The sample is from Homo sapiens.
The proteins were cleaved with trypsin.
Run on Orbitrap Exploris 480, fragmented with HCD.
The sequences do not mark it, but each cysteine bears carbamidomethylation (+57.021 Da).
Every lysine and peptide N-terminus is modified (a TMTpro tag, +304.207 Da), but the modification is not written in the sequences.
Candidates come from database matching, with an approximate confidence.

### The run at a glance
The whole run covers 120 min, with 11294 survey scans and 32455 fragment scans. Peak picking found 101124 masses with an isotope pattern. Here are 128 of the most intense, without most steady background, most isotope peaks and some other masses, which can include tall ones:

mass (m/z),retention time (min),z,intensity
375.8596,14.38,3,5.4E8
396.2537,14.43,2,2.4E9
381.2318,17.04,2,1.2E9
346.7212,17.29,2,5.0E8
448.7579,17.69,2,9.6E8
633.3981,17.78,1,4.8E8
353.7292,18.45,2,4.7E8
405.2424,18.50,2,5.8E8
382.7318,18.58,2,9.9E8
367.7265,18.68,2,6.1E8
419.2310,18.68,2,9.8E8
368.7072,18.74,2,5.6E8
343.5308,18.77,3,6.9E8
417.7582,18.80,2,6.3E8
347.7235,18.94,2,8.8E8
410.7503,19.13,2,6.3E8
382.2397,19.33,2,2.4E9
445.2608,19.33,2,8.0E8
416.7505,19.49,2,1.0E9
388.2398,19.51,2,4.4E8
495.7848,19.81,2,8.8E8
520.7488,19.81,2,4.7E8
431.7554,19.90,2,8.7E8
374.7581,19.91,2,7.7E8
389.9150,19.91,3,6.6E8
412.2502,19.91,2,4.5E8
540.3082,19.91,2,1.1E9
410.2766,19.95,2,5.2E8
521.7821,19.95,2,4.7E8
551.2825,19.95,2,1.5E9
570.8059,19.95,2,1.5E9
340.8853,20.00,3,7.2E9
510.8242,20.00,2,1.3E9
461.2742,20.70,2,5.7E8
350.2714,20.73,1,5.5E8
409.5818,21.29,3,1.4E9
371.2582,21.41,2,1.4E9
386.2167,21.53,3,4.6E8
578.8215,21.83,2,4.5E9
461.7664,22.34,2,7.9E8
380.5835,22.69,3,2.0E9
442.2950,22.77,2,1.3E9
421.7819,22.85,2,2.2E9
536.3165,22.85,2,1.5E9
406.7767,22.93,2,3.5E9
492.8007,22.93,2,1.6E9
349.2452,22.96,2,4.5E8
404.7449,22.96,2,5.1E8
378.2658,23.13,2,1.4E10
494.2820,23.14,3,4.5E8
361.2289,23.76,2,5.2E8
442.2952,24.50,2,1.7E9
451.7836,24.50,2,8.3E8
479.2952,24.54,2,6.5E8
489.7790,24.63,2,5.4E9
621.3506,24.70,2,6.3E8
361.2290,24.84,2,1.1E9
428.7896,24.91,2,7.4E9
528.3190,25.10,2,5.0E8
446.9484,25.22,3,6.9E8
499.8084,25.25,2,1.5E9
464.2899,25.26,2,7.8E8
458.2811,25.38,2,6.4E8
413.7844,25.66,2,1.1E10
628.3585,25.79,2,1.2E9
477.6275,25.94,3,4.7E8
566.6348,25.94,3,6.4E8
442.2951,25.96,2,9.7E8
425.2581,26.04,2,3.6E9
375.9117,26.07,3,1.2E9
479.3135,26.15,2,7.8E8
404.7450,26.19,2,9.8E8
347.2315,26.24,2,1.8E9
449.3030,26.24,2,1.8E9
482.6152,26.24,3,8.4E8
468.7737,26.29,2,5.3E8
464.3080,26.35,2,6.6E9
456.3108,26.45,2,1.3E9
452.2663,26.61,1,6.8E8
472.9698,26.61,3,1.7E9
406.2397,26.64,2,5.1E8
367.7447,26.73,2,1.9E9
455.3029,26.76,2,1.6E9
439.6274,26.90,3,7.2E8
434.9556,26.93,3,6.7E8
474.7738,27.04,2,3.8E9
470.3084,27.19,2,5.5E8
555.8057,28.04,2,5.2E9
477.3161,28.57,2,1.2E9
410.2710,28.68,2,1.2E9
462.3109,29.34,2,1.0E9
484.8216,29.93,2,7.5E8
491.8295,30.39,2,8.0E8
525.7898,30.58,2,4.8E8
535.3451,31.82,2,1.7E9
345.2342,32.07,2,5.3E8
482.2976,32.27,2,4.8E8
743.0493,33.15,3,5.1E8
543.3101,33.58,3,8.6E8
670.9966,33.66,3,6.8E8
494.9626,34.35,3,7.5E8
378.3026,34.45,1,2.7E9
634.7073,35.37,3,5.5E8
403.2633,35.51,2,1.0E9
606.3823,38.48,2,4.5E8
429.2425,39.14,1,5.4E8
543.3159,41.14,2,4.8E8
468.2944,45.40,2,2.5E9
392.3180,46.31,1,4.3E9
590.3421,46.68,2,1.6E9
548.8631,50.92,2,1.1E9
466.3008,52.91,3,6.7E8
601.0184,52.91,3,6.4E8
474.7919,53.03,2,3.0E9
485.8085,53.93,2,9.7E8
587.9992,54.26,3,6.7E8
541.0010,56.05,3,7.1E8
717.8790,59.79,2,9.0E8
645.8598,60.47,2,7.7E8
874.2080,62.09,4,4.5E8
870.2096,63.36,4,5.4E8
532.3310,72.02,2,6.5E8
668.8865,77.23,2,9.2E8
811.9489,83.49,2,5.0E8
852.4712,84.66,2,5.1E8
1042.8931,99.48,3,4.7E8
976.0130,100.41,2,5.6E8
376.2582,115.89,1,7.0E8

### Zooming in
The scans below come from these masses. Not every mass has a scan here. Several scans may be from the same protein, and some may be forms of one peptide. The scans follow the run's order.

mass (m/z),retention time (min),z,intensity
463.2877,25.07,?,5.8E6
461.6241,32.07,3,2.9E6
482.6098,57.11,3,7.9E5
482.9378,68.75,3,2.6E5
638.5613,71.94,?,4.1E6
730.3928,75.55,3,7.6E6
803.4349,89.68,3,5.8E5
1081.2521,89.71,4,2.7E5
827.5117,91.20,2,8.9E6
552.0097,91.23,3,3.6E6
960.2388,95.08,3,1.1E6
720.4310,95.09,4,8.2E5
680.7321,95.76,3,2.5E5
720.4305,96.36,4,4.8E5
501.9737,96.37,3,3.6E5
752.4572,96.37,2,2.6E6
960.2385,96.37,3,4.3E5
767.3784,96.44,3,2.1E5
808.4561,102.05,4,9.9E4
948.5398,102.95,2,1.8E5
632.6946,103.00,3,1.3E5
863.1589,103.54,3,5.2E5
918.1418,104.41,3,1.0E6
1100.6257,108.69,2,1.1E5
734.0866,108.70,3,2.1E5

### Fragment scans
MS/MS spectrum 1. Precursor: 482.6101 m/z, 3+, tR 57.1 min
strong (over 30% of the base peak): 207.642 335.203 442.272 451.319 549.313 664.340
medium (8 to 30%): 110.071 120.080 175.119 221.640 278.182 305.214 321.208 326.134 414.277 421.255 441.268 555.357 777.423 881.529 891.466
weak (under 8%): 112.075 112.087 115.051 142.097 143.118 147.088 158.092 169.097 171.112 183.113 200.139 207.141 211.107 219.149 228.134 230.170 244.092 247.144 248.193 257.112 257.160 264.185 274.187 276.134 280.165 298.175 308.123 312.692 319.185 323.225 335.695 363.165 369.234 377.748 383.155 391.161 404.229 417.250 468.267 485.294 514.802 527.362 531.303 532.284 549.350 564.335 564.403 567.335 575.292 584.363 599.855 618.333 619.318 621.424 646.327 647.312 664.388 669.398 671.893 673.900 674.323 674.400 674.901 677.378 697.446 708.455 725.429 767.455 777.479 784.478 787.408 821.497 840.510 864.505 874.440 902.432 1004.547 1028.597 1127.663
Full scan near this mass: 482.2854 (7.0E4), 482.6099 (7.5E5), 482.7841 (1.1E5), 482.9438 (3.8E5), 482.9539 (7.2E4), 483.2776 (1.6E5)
Fragment annotation: 442.272 b1; 664.340 y5; 549.313 y4; 335.203 b3^2+; 221.640 b1^2+; 414.277 a1; 175.119 y1; 891.466 y7; 777.423 y6; 110.071 Imm-H; 305.214 whole tag; 120.080 Imm-F; 278.182 b2^2+; 555.357 b2; 421.255 y3; 200.139 internal IN-28; 244.092 internal DQ; 669.398 b3; 228.134 internal IN; 647.312 y5-17; 257.160 y2-17; 532.284 y4-17; 219.149 internal FV-28; 404.229 y3-17; 1004.547 y8; 391.161 internal DQF; 158.092 y1-17; 874.440 y7-17; 531.303 y4-18; 274.187 y2; 112.087 Imm-R-17; 247.144 internal FV; 527.362 a2; 646.327 y5-18; 276.134 internal QF
First choice: HINIDQFVR
Chance of being right: 99%
Protein: Apolipoprotein B-100 (APOB, P04114)

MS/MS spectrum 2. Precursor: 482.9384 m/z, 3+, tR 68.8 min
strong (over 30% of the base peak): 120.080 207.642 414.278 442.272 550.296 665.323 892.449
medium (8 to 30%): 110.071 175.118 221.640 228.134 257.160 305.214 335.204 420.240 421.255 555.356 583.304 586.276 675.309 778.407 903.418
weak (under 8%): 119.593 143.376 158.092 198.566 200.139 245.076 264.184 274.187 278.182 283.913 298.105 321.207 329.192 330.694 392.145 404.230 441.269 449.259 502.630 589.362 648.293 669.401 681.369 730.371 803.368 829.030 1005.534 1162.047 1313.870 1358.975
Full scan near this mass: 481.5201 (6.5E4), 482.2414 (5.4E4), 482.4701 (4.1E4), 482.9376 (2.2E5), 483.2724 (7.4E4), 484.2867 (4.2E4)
Against scan 1, this peptide measures about 0.98 Da heavier. Recurring here: scan 1's b1^2+, b2, b2^2+, b3, b3^2+, y1, y2 and y3. Moved by the same mass: that scan's y4 to 550.296, y5 to 665.323, y6 to 778.407, y7 to 892.449, y8 to 1005.534.
Fragment annotation: 442.272 b1; 120.080 Imm-F; 665.323 y5; 892.449 y7; 414.278 a1; 550.296 y4; 175.118 y1; 335.204 b3^2+; 221.640 b1^2+; 110.071 Imm-H; 778.407 y6; 421.255 y3; 228.134 internal IN; 305.214 whole tag; 257.160 y2-17; 555.356 b2; 200.139 internal IN-28; 274.187 y2; 669.401 b3; 449.259 b5^2+; 392.145 internal DQ[Deamidated]F; 404.230 y3-17; 278.182 b2^2+; 158.092 y1-17; 245.076 internal DQ[Deamidated]; 1005.534 y8; 648.293 y5-17
First choice: HINIDQ[Deamidated]FVR
Chance of being right: 99%
Protein: Apolipoprotein B-100 (APOB, P04114)

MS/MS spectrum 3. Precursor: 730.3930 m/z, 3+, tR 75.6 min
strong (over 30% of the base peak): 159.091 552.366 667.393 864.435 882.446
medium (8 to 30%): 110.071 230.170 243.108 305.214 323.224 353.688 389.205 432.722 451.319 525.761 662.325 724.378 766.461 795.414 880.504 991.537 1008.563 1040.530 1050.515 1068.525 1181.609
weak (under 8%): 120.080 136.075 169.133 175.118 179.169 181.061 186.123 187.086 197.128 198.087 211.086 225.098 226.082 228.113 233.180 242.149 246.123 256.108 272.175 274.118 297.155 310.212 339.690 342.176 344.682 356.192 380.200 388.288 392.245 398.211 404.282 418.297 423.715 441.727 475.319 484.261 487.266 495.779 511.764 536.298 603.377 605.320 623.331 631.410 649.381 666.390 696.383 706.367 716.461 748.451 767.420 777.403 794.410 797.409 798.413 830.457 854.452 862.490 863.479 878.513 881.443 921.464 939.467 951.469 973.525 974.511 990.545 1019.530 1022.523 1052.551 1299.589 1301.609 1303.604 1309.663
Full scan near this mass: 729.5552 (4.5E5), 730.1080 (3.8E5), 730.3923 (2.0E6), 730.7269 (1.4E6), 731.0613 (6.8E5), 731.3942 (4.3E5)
Fragment annotation: 159.091 Imm-W; 882.446 b7; 667.393 y3; 864.435 b7-18; 552.366 y2; 795.414 b6; 451.319 y1; 880.504 y5; 766.461 y4; 1068.525 b8; 724.378 b5; 1050.515 b8-18; 305.214 whole tag; 1040.530 a8; 1008.563 y6; 1181.609 b9; 991.537 y6-17; 243.108 internal QN; 623.331 b4; 706.367 b5-18; 854.452 a7; 274.118 internal SW; 242.149 internal IQ; 649.381 y3-18; 536.298 b3; 246.123 internal SW-28; 392.245 b1; 777.403 b6-18; 342.176 internal QNV; 863.479 y5-17; 605.320 b4-18; 495.779 y6-18^2+; 990.545 y6-18; 862.490 y5-18; 1309.663 b10; 356.192 internal IQN; 256.108 internal SW-18; 767.420 a6; 748.451 y4-18; 696.383 a5
First choice: SGSSTASWIQNVDTK
Chance of being right: 99%
Protein: Apolipoprotein B-100 (APOB, P04114)

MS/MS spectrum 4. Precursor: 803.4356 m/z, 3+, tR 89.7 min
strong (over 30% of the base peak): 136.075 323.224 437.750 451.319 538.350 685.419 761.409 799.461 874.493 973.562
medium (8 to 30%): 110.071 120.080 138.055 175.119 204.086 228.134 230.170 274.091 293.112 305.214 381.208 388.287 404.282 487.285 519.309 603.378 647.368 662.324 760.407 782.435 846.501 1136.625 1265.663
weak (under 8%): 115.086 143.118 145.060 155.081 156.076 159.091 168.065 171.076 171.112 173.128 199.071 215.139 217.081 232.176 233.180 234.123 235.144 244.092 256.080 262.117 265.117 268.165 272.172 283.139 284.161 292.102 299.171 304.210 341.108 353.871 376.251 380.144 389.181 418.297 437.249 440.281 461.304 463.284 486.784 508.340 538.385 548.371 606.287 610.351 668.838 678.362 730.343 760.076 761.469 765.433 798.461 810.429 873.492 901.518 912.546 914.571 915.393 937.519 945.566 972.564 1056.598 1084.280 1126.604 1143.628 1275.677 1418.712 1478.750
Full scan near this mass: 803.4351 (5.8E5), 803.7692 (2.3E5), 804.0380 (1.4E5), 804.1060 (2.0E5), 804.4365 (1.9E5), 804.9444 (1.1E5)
Fragment annotation: 761.409 b4; 874.493 b5; 973.562 b6; 538.350 y2; 451.319 y1; 136.075 Imm-Y; 799.461 y4; 685.419 y3; 120.080 Imm-F; 305.214 whole tag; 404.282 b1; 647.368 b3; 519.309 b2; 293.112 internal YE; 782.435 y4-17; 1265.663 b8; 228.134 internal NL; 846.501 a5; 1136.625 b7; 1478.750 b11-18; 265.117 internal YE-28; 262.117 internal NF; 1056.598 y7; 945.566 a6; 1418.712 y10-17; 244.092 internal N[Deamidated]Q; 1143.628 y8; 380.144 internal YES; 1126.604 y8-17; 912.546 y5; 199.071 internal ES-18; 234.123 internal NF-28; 217.081 internal ES; 145.060 internal SG
First choice: VN[Deamidated]QNLVYESGSLNFSK
Chance of being right: 98%
Protein: Apolipoprotein B-100 (APOB, P04114)

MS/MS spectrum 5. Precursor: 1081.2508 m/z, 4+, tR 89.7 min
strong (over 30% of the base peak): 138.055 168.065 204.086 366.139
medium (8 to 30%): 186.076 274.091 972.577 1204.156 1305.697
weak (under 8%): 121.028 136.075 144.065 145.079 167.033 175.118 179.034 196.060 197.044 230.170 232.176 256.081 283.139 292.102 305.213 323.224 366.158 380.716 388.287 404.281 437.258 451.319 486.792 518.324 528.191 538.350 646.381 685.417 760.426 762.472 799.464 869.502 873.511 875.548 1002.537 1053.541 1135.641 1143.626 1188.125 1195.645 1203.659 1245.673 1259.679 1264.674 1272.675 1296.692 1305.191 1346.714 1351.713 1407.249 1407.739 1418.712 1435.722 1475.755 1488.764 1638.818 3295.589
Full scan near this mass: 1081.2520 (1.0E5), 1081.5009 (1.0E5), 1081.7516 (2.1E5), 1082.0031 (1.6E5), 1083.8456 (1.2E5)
Fragment annotation: 138.055 HexNAc fragment oxonium; 204.086 HexNAc oxonium; 168.065 HexNAc-2H2O oxonium; 366.139 HexHexNAc oxonium; 1305.697 Y1^2+; 186.076 HexNAc-H2O oxonium; 274.091 NeuAc-H2O oxonium; 1204.156 Y0^2+; 972.577 b6; 451.319 y1; 538.350 y2; 144.065 HexNAc fragment oxonium; 292.102 NeuAc oxonium; 873.511 b5; 760.426 b4; 305.213 whole tag; 404.281 b1; 1264.674 b8; 528.191 Hex2HexNAc oxonium; 136.075 Imm-Y; 1135.641 b7; 646.381 b3; 1351.713 b9; 685.417 y3; 1272.675 y9; 799.464 y4; 1435.722 y10; 518.324 b2; 1143.626 y8; 1418.712 y10-17
First choice: VNQNLVYESGSLN[Glycan:HexNAc4Hex5NeuAc1]FSK isolated at M+1
Chance of being right: 90%
Protein: Apolipoprotein B-100 (APOB, P04114)

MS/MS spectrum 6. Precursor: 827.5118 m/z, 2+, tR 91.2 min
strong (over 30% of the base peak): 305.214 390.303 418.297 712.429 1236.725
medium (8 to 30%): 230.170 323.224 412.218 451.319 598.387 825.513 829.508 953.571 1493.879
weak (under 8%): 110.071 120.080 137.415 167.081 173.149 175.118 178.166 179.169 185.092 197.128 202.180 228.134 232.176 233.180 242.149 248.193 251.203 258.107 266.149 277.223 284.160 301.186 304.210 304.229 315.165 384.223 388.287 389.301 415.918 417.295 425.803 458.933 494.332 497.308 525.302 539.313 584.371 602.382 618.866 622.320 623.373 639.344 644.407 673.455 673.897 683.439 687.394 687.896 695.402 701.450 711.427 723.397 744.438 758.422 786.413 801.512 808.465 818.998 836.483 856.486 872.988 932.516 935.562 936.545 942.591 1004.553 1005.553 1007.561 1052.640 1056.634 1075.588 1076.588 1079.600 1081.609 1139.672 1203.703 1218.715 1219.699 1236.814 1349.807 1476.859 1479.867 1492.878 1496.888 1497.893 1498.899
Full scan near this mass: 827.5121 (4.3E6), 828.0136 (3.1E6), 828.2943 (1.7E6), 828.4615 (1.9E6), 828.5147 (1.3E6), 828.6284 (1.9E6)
Fragment annotation: 418.297 b1; 1236.725 y8; 390.303 a1; 305.214 whole tag; 712.429 y3; 451.319 y1; 825.513 y4; 598.387 y2; 829.508 b5; 412.218 internal PSVQ; 953.571 y5; 1219.699 y8-17; 701.450 b4; 602.382 b3; 942.591 b6; 525.302 internal PSVQI; 1052.640 y6; 936.545 y5-17; 1056.634 b7; 185.092 internal PS; 1139.672 y7; 639.344 internal PSVQIN; 673.455 a4; 266.149 internal PSV-18; 1203.703 b8; 228.134 internal VQ; 284.160 internal PSV; 695.402 y3-17; 1218.715 y8-18; 242.149 internal QI; 618.866 y8^2+; 120.080 Imm-F; 167.081 internal PS-18; 818.998 precursor-17^2+; 683.439 b4-18; 801.512 a5; 315.165 internal SVQ; 584.371 b3-18
First choice: IPSVQINFK
Chance of being right: 99%
Protein: Apolipoprotein B-100 (APOB, P04114)

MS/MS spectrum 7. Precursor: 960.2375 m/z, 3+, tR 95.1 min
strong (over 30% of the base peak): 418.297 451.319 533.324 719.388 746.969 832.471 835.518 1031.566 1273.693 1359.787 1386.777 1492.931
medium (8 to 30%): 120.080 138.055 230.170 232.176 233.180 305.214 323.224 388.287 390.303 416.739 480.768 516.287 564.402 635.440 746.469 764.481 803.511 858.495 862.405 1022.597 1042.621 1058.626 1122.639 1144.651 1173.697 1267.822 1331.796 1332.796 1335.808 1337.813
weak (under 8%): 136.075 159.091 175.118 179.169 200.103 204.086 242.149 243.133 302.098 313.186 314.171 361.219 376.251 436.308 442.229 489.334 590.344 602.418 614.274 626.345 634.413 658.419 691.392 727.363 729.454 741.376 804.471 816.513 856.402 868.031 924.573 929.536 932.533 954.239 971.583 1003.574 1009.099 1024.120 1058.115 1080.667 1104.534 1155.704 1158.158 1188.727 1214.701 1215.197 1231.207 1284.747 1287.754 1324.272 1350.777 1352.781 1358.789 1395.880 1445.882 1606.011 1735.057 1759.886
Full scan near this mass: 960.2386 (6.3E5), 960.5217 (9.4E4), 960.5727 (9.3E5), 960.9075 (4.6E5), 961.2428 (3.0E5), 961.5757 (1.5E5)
Fragment annotation: 533.324 b2; 746.969 y8^2+; 418.297 b1; 451.319 y1; 1492.931 y8; 719.388 b4; 1273.693 b9; 832.471 b5; 1031.566 b7; 1386.777 b10; 835.518 y5; 305.214 whole tag; 635.440 y3; 764.481 y4; 1144.651 b8; 803.511 y9^2+; 564.402 y2; 390.303 a1; 1173.697 y16^2+; 1022.597 b13^2+; 858.495 internal PQKAE; 1267.822 y6; 1058.626 b14^2+ iso1; 746.469 y4-18; 1122.639 b15^2+; 658.419 internal PQK; 729.454 internal PQKA; 868.031 y10^2+; 929.536 internal PQKAEA; 242.149 internal IQ; 804.471 a5; 1215.197 b17^2+ iso1; 924.573 y11^2+; 1606.011 y9; 1231.207 y17^2+; 1158.158 b16^2+; 590.344 b3; 1358.789 a10; 302.098 internal N[Deamidated]GE; 1058.115 b14^2+; 691.392 a4; 243.133 internal EI; 954.239 precursor-18^3+; 634.413 y6^2+; 1735.057 y10; 314.171 internal ALE; 1395.880 y7; 442.229 internal EIQA; 200.103 internal QA; 1024.120 y13^2+; 1214.701 b17^2+; 313.186 internal IQA; 1080.667 y14^2+; 1003.574 a7
First choice: LN[Deamidated]GEIQALELPQKAEALK
Chance of being right: 99%
Protein: Apolipoprotein B-100 (APOB, P04114)

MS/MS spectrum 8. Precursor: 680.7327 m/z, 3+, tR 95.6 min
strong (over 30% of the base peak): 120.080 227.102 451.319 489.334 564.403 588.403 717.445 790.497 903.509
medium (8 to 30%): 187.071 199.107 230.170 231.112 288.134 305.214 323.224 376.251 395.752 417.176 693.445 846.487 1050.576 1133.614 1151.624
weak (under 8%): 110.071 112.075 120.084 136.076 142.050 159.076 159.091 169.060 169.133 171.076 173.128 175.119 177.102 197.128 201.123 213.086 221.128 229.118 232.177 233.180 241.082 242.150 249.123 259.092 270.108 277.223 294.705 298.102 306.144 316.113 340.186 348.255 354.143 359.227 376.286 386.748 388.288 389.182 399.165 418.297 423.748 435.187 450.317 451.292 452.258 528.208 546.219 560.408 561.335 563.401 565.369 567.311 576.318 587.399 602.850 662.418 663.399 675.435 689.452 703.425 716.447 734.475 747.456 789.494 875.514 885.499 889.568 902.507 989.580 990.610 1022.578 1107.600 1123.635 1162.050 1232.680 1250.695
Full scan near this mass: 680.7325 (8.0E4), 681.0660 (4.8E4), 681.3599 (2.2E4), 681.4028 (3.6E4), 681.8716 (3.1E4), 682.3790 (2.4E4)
Fragment annotation: 790.497 y4; 120.080 Imm-F; 717.445 b4; 451.319 y1; 588.403 b3; 564.403 y2; 903.509 b6; 489.334 b2; 227.102 internal PE; 1133.614 b8-18; 395.752 y4^2+; 693.445 y3; 376.251 b1; 199.107 internal PE-28; 305.214 whole tag; 288.134 internal GFT-18; 187.071 internal Q[Deamidated]G; 1151.624 b8; 231.112 internal FT-18; 846.487 b5; 1050.576 b7; 249.123 internal FT; 173.128 internal TV-28; 885.499 b6-18; 340.186 internal PEI; 259.092 internal EQ[Deamidated]; 889.568 y5; 241.082 internal EQ[Deamidated]-18; 560.408 a3; 316.113 internal EQ[Deamidated]G; 1250.695 b9; 298.102 internal EQ[Deamidated]G-18; 306.144 internal GFT; 197.128 internal VP; 675.435 y3-18; 689.452 a4; 221.128 internal FT-28; 159.076 internal Q[Deamidated]G-28; 348.255 a1; 1123.635 a8; 169.133 internal VP-28; 1022.578 a7; 875.514 a6; 229.118 internal VE; 435.187 internal Q[Deamidated]GFT; 386.748 y4-18^2+; 990.610 y6; 1232.680 b9-18; 201.123 internal TV
First choice: ALVEQ[Deamidated]GFTVPEIK
Chance of being right: 99%
Protein: Apolipoprotein B-100 (APOB, P04114)

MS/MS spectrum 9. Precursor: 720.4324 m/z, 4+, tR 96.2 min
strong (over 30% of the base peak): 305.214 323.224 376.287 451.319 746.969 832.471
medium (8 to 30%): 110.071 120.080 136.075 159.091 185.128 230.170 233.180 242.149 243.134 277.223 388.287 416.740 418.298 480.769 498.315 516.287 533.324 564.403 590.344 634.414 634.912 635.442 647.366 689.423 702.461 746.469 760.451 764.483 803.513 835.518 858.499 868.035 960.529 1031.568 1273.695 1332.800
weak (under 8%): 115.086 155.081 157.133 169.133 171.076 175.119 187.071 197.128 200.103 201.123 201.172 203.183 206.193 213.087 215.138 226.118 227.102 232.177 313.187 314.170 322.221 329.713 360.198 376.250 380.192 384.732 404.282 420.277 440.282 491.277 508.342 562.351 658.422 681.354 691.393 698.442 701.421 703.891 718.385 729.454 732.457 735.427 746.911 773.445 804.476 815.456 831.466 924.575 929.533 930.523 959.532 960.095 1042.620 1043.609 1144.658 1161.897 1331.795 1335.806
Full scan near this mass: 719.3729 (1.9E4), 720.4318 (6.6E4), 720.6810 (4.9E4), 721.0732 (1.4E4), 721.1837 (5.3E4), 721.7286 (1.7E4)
Same neutral mass as scan 7, at another charge. Shared peaks include that scan's y3, y4, y5, y6^2+, y8^2+, y9^2+, y10^2+ and y11^2+.
Fragment annotation: 746.969 y8^2+; 451.319 y1; 832.471 b5; 305.214 whole tag; 1031.568 b7; 960.529 b6; 564.403 y2; 635.442 y3; 835.518 y5; 590.344 b3; 418.298 b1; 858.499 internal PQKAE; 533.324 b2; 868.035 y10^2+; 634.912 y6^2+ iso1; 1273.695 b9; 634.414 y6^2+; 803.513 y9^2+; 746.469 y4-18; 498.315 y8^3+; 764.483 y4; 929.533 internal PQKAEA; 729.454 internal PQKA; 698.442 y7^2+; 924.575 y11^2+; 1144.658 b8; 658.422 internal PQK; 562.351 a3; 314.170 internal ALE; 804.476 a5; 960.095 y12^2+; 313.187 internal IQA
First choice: LN[Deamidated]GEIQALELPQKAEALK
Chance of being right: 99%
Protein: Apolipoprotein B-100 (APOB, P04114)

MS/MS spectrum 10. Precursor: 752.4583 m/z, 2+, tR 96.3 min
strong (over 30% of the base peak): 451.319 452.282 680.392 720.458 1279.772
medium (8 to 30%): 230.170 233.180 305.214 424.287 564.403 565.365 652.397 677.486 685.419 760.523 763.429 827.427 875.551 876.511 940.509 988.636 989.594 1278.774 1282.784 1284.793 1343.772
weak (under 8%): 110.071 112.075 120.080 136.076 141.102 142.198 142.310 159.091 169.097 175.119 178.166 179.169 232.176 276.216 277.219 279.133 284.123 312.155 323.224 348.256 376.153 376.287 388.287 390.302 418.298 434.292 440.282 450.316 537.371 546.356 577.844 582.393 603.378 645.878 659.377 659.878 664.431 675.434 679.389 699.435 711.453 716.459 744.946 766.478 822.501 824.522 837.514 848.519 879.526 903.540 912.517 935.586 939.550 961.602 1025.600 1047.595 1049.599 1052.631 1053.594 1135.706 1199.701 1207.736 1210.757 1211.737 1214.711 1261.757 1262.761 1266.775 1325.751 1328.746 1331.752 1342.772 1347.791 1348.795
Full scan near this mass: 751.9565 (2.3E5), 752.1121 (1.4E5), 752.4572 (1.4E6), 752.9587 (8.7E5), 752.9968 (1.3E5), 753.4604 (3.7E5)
Fragment annotation: 720.458 precursor-64^2+; 451.319 y1; 680.392 b3; 452.282 b1; 876.511 b5-64; 564.403 y2; 760.523 y4-64; 989.594 b6-64; 305.214 whole tag; 424.287 a1; 763.429 b4-64; 565.365 b2; 875.551 y5-64; 677.486 y3; 988.636 y6-64; 940.509 b5; 827.427 b4; 652.397 a3; 120.080 Imm-F; 824.522 y4; 1053.594 b6; 537.371 a2; 1052.631 y6; 939.550 y5; 912.517 a5; 376.153 internal LDM[Oxidation]; 1025.600 a6; 434.292 y1-17
First choice: FLDM[Oxidation]LIK
Chance of being right: 99%
Protein: Apolipoprotein B-100 (APOB, P04114)

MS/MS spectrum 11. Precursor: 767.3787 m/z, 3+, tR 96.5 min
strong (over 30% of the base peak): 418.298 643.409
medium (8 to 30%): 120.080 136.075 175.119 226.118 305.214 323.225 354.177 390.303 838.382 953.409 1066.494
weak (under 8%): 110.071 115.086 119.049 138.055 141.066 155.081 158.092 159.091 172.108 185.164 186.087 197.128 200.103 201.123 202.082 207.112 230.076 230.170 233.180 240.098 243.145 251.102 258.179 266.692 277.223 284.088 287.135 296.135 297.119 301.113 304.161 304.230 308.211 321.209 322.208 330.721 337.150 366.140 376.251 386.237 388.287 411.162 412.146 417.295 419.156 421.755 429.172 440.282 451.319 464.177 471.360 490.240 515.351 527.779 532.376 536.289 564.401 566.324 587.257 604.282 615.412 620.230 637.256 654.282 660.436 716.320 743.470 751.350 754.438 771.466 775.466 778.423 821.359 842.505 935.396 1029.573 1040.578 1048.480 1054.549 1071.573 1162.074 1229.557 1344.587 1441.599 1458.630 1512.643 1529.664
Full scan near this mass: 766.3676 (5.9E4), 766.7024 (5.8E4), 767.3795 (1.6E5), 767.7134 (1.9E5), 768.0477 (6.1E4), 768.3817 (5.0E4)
Fragment annotation: 418.298 b1; 643.409 b3; 953.409 y7; 838.382 y6; 136.075 Imm-Y; 1066.494 y8; 175.119 y1; 390.303 a1; 226.118 internal PQ; 305.214 whole tag; 120.080 Imm-F; 354.177 internal PQQ; 1229.557 y9; 771.466 b4; 1458.630 y11; 751.350 y5; 1071.573 b7; 654.282 internal PQQAND; 1344.587 y10; 490.240 y3; 159.091 Imm-W; 604.282 y4; 615.412 a3; 301.113 internal AND; 230.076 internal ND; 842.505 b5; 304.161 y2; 186.087 internal AN; 1529.664 y12; 158.092 y1-17; 464.177 internal ANDY; 515.351 b2; 935.396 y7-18; 1441.599 y11-17; 429.172 internal QAND; 754.438 b4-17; 743.470 a4; 1054.549 b7-17; 821.359 y6-17; 587.257 y4-17; 172.108 internal QA-28; 200.103 internal QA; 1512.643 y12-17; 287.135 y2-17; 202.082 internal ND-28; 1048.480 y8-18
First choice: LPQQANDYLN[Deamidated]SFNWER
Chance of being right: 99%
Protein: Apolipoprotein B-100 (APOB, P04114)

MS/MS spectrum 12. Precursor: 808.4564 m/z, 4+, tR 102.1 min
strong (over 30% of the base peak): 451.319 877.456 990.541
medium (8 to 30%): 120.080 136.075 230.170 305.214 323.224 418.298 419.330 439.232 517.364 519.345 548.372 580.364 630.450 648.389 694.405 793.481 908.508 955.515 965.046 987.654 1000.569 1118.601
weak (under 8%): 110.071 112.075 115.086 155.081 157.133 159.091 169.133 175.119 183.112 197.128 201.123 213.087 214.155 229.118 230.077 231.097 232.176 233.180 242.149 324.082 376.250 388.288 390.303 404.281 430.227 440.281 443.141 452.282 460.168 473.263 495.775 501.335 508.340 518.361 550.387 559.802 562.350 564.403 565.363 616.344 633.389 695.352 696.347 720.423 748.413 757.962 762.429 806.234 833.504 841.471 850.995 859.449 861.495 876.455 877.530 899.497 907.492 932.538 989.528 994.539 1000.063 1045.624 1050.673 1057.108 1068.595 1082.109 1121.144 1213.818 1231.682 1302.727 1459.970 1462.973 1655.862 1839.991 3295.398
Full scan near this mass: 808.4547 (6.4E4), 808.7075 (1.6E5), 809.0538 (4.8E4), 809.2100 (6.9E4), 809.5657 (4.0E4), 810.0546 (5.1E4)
Fragment annotation: -
First choice: not identified

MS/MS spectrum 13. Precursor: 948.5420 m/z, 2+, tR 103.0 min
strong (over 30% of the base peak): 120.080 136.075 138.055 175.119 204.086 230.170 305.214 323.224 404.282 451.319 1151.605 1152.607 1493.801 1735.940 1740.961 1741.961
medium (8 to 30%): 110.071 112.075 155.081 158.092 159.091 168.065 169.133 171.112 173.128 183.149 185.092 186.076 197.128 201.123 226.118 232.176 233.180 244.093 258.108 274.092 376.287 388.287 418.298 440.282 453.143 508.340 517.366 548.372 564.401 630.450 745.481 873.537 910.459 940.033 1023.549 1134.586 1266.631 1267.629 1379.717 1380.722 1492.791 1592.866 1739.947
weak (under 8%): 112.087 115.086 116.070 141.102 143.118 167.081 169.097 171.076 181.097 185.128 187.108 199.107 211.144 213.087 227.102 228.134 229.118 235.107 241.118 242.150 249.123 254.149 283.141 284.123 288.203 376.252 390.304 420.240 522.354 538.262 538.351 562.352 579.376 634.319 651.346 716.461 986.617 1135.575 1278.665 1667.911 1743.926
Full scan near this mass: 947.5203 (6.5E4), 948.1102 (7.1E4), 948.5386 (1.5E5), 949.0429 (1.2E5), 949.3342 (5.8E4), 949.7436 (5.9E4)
Fragment annotation: 120.080 Imm-F; 305.214 whole tag; 404.282 b1; 175.119 y1; 1152.607 y10 iso1; 1151.605 y10; 376.287 a1; 517.366 b2; 745.481 b4; 1380.722 y12 iso1; 910.459 y8; 1492.791 y13; 1379.717 y12; 1266.631 y11; 1023.549 y9; 940.033 precursor-17^2+; 630.450 b3; 873.537 b5; 1134.586 y10-17; 158.092 y1-17; 112.087 Imm-R-17; 651.346 y5; 538.262 y4; 986.617 b6; 634.319 y5-17
First choice: VLLDQLGTTISFER
Chance of being right: 99%
Protein: Apolipoprotein B-100 (APOB, P04114)

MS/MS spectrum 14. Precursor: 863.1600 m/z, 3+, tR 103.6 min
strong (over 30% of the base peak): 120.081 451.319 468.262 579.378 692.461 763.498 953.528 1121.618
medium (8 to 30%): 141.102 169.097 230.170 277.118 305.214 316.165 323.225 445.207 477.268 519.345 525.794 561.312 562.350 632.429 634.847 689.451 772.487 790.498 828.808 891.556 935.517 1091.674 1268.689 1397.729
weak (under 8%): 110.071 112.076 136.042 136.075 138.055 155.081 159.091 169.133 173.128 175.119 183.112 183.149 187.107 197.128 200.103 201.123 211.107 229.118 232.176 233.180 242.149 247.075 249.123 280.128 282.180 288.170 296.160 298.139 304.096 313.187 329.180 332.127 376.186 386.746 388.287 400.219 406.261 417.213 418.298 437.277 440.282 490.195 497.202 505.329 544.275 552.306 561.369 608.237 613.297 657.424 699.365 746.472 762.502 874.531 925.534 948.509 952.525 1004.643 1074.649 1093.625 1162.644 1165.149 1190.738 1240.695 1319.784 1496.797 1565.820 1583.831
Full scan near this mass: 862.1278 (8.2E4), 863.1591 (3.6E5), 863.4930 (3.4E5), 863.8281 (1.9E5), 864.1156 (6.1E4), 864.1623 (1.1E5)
Fragment annotation: 953.528 b6; 451.319 y1; 120.081 Imm-F; 579.378 y2; 1121.618 b8; 692.461 y3; 763.498 y4; 445.207 internal PAFE; 632.429 b3; 790.498 b5; 891.556 y5; 519.345 b2; 562.350 y2-17; 169.097 internal PA; 772.487 b5-18; 277.118 internal FE; 935.517 b6-18; 305.214 whole tag; 1397.729 b10; 689.451 b4; 1268.689 b9; 316.165 internal PAF; 1091.674 y7; 141.102 internal PA-28; 874.531 y5-17; 406.261 b1; 201.123 internal SL; 242.149 internal LQ; 173.128 internal SL-28; 746.472 y4-17; 1496.797 b11; 313.187 internal LQA; 1004.643 y6; 332.127 internal M[Dioxidation]PA; 1093.625 a8; 561.369 y2-18; 200.103 internal QA; 544.275 internal PAFEV; 329.180 internal SLQ; 1565.820 b12-18; 762.502 a5; 925.534 a6; 183.112 internal SL-18; 249.123 internal FE-28; 1240.695 a9; 1319.784 y9; 376.186 internal FEV; 211.107 internal EV-18; 1583.831 b12; 1074.649 y7-17; 187.107 internal VS; 1190.738 y8; 400.219 internal SLQA; 229.118 internal EV
First choice: TILGTM[Dioxidation]PAFEVSLQALQK
Chance of being right: 90%
Protein: Apolipoprotein B-100 (APOB, P04114)

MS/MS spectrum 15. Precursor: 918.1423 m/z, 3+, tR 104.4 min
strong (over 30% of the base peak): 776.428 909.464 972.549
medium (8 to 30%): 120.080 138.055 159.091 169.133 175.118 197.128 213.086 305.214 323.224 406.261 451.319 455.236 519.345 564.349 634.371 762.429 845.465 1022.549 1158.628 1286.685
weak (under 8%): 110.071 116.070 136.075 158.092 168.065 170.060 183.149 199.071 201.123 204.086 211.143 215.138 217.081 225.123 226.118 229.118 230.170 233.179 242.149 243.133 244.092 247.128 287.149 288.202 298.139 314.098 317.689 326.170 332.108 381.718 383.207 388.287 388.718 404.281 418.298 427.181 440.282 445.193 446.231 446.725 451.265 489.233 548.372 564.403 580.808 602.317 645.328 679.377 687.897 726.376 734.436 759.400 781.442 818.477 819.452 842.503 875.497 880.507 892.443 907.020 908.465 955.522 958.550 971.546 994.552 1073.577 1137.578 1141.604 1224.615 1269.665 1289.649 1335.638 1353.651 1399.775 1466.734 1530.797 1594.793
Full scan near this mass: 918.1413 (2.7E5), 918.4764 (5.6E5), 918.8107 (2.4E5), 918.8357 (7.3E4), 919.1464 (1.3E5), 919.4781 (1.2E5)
Fragment annotation: 972.549 y8; 776.428 y6; 909.464 b5; 762.429 b4; 1158.628 y9; 634.371 b3; 159.091 Imm-W; 564.349 y4; 1022.549 b6; 175.118 y1; 169.133 internal PV-28; 519.345 b2; 305.214 whole tag; 1286.685 y10; 197.128 internal PV; 406.261 b1; 845.465 b5-64; 213.086 internal PD; 136.075 Imm-Y; 242.149 internal LQ; 326.170 internal PDI; 1353.651 b9; 958.550 b6-64; 451.265 y3; 875.497 y7; 1137.578 b7; 1269.665 y10-17; 759.400 y6-17; 332.108 internal N[Deamidated]SE; 314.098 internal N[Deamidated]SE-18; 383.207 internal WPV; 445.193 internal LN[Deamidated]SE; 1399.775 y11; 1073.577 b7-64; 1224.615 b8; 215.138 internal EL-28; 955.522 y8-17; 288.202 y2; 489.233 internal PDIY; 244.092 internal DQ; 199.071 internal SE-18; 679.377 y5; 243.133 internal EL; 225.123 internal EL-18; 1466.734 b10; 229.118 internal ID; 994.552 a6; 1289.649 b9-64; 388.718 y6^2+; 734.436 a4; 602.317 internal PDIYL; 1594.793 b11; 1141.604 y9-17; 217.081 internal SE; 201.123 internal ID-28; 1530.797 b11-64; 158.092 y1-17; 1335.638 b9-18; 892.443 b5-17
First choice: TIDQM[Oxidation]LN[Deamidated]SELQWPVPDIYLR
Chance of being right: 99%
Protein: Apolipoprotein B-100 (APOB, P04114)

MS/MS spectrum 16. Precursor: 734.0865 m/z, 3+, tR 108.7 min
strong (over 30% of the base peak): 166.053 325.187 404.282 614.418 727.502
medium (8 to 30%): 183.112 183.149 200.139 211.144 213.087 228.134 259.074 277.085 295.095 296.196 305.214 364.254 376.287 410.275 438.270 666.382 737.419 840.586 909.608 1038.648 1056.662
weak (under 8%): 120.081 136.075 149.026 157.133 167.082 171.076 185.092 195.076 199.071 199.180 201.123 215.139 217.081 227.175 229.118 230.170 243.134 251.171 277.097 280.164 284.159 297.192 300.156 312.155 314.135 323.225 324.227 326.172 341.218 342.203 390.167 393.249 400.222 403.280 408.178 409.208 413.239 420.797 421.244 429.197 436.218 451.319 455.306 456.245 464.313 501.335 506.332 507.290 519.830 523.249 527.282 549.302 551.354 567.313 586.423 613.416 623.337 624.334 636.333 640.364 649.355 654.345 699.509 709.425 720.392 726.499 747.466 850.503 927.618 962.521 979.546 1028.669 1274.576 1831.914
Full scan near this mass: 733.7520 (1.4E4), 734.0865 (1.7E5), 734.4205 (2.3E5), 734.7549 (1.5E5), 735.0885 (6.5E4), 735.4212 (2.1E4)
Fragment annotation: 614.418 b3; 727.502 b4; 404.282 b1; 166.053 y1; 325.187 internal PIN; 277.085 y2-18; 1056.662 b7; 438.270 internal PINI; 840.586 b5; 183.149 internal PL-28; 200.139 internal IN-28; 228.134 internal IN; 295.095 y2; 211.144 internal PL; 1038.648 b7-18; 183.112 internal LS-18; 376.287 a1; 305.214 whole tag; 666.382 internal PINIID; 909.608 b6-18; 300.156 internal IDA; 927.618 b6; 586.423 a3; 699.509 a4; 324.227 internal PLL; 551.354 internal PINII; 199.071 internal SE-18; 341.218 internal INI; 217.081 internal SE; 243.134 internal LE; 501.335 b2; 229.118 internal ID; 429.197 internal DALE; 201.123 internal LS; 408.178 y3; 199.180 internal LL-28; 390.167 y3-18; 227.175 internal LL; 1028.669 a7; 567.313 y15^3+; 314.135 internal SEP; 413.239 internal IIDA; 215.139 internal LE-28; 456.245 internal NIID; 342.203 internal IID
First choice: VPLLLSEPINIIDALEM[Oxidation]
Chance of being right: 99%
Protein: Apolipoprotein B-100 (APOB, P04114)

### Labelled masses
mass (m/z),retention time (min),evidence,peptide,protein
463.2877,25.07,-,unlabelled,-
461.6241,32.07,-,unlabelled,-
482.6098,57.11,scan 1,HINIDQFVR,APOB
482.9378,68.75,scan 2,HINIDQ[Deamidated]FVR,APOB
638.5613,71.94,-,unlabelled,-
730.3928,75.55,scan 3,SGSSTASWIQNVDTK,APOB
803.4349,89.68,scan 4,VN[Deamidated]QNLVYESGSLNFSK,APOB
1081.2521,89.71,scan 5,VNQNLVYESGSLN[Glycan:HexNAc4Hex5NeuAc1]FSK isolated at M+1,APOB
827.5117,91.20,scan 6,IPSVQINFK,APOB
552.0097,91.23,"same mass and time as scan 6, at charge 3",IPSVQINFK,APOB
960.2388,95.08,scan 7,LN[Deamidated]GEIQALELPQKAEALK,APOB
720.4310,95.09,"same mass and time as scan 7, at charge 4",LN[Deamidated]GEIQALELPQKAEALK,APOB
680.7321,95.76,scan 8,ALVEQ[Deamidated]GFTVPEIK,APOB
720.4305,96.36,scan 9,LN[Deamidated]GEIQALELPQKAEALK,APOB
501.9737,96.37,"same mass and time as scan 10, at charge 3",FLDM[Oxidation]LIK,APOB
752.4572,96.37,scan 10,FLDM[Oxidation]LIK,APOB
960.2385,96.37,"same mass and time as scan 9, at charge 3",LN[Deamidated]GEIQALELPQKAEALK,APOB
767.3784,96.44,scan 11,LPQQANDYLN[Deamidated]SFNWER,APOB
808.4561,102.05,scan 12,unlabelled,-
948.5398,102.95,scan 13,VLLDQLGTTISFER,APOB
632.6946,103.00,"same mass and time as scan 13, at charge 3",VLLDQLGTTISFER,APOB
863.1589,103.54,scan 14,TILGTM[Dioxidation]PAFEVSLQALQK,APOB
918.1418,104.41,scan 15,TIDQM[Oxidation]LN[Deamidated]SELQWPVPDIYLR,APOB
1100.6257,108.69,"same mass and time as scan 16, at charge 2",VPLLLSEPINIIDALEM[Oxidation],APOB
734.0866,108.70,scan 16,VPLLLSEPINIIDALEM[Oxidation],APOB

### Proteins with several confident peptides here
- Scans 1, 2, 3, 4, 5, 6, 7, 8, 9, 10, 11, 13, 14, 15 and 16: 12 peptides of Apolipoprotein B-100 (APOB, P04114). These scans cover residues 2026-2042, 2101-2109, 2118-2133, 2241-2255, 2296-2309, 2419-2425, 2450-2467, 2579-2609, 2626-2634, 2675-2694 and 2970-2985 of its 4563 residues.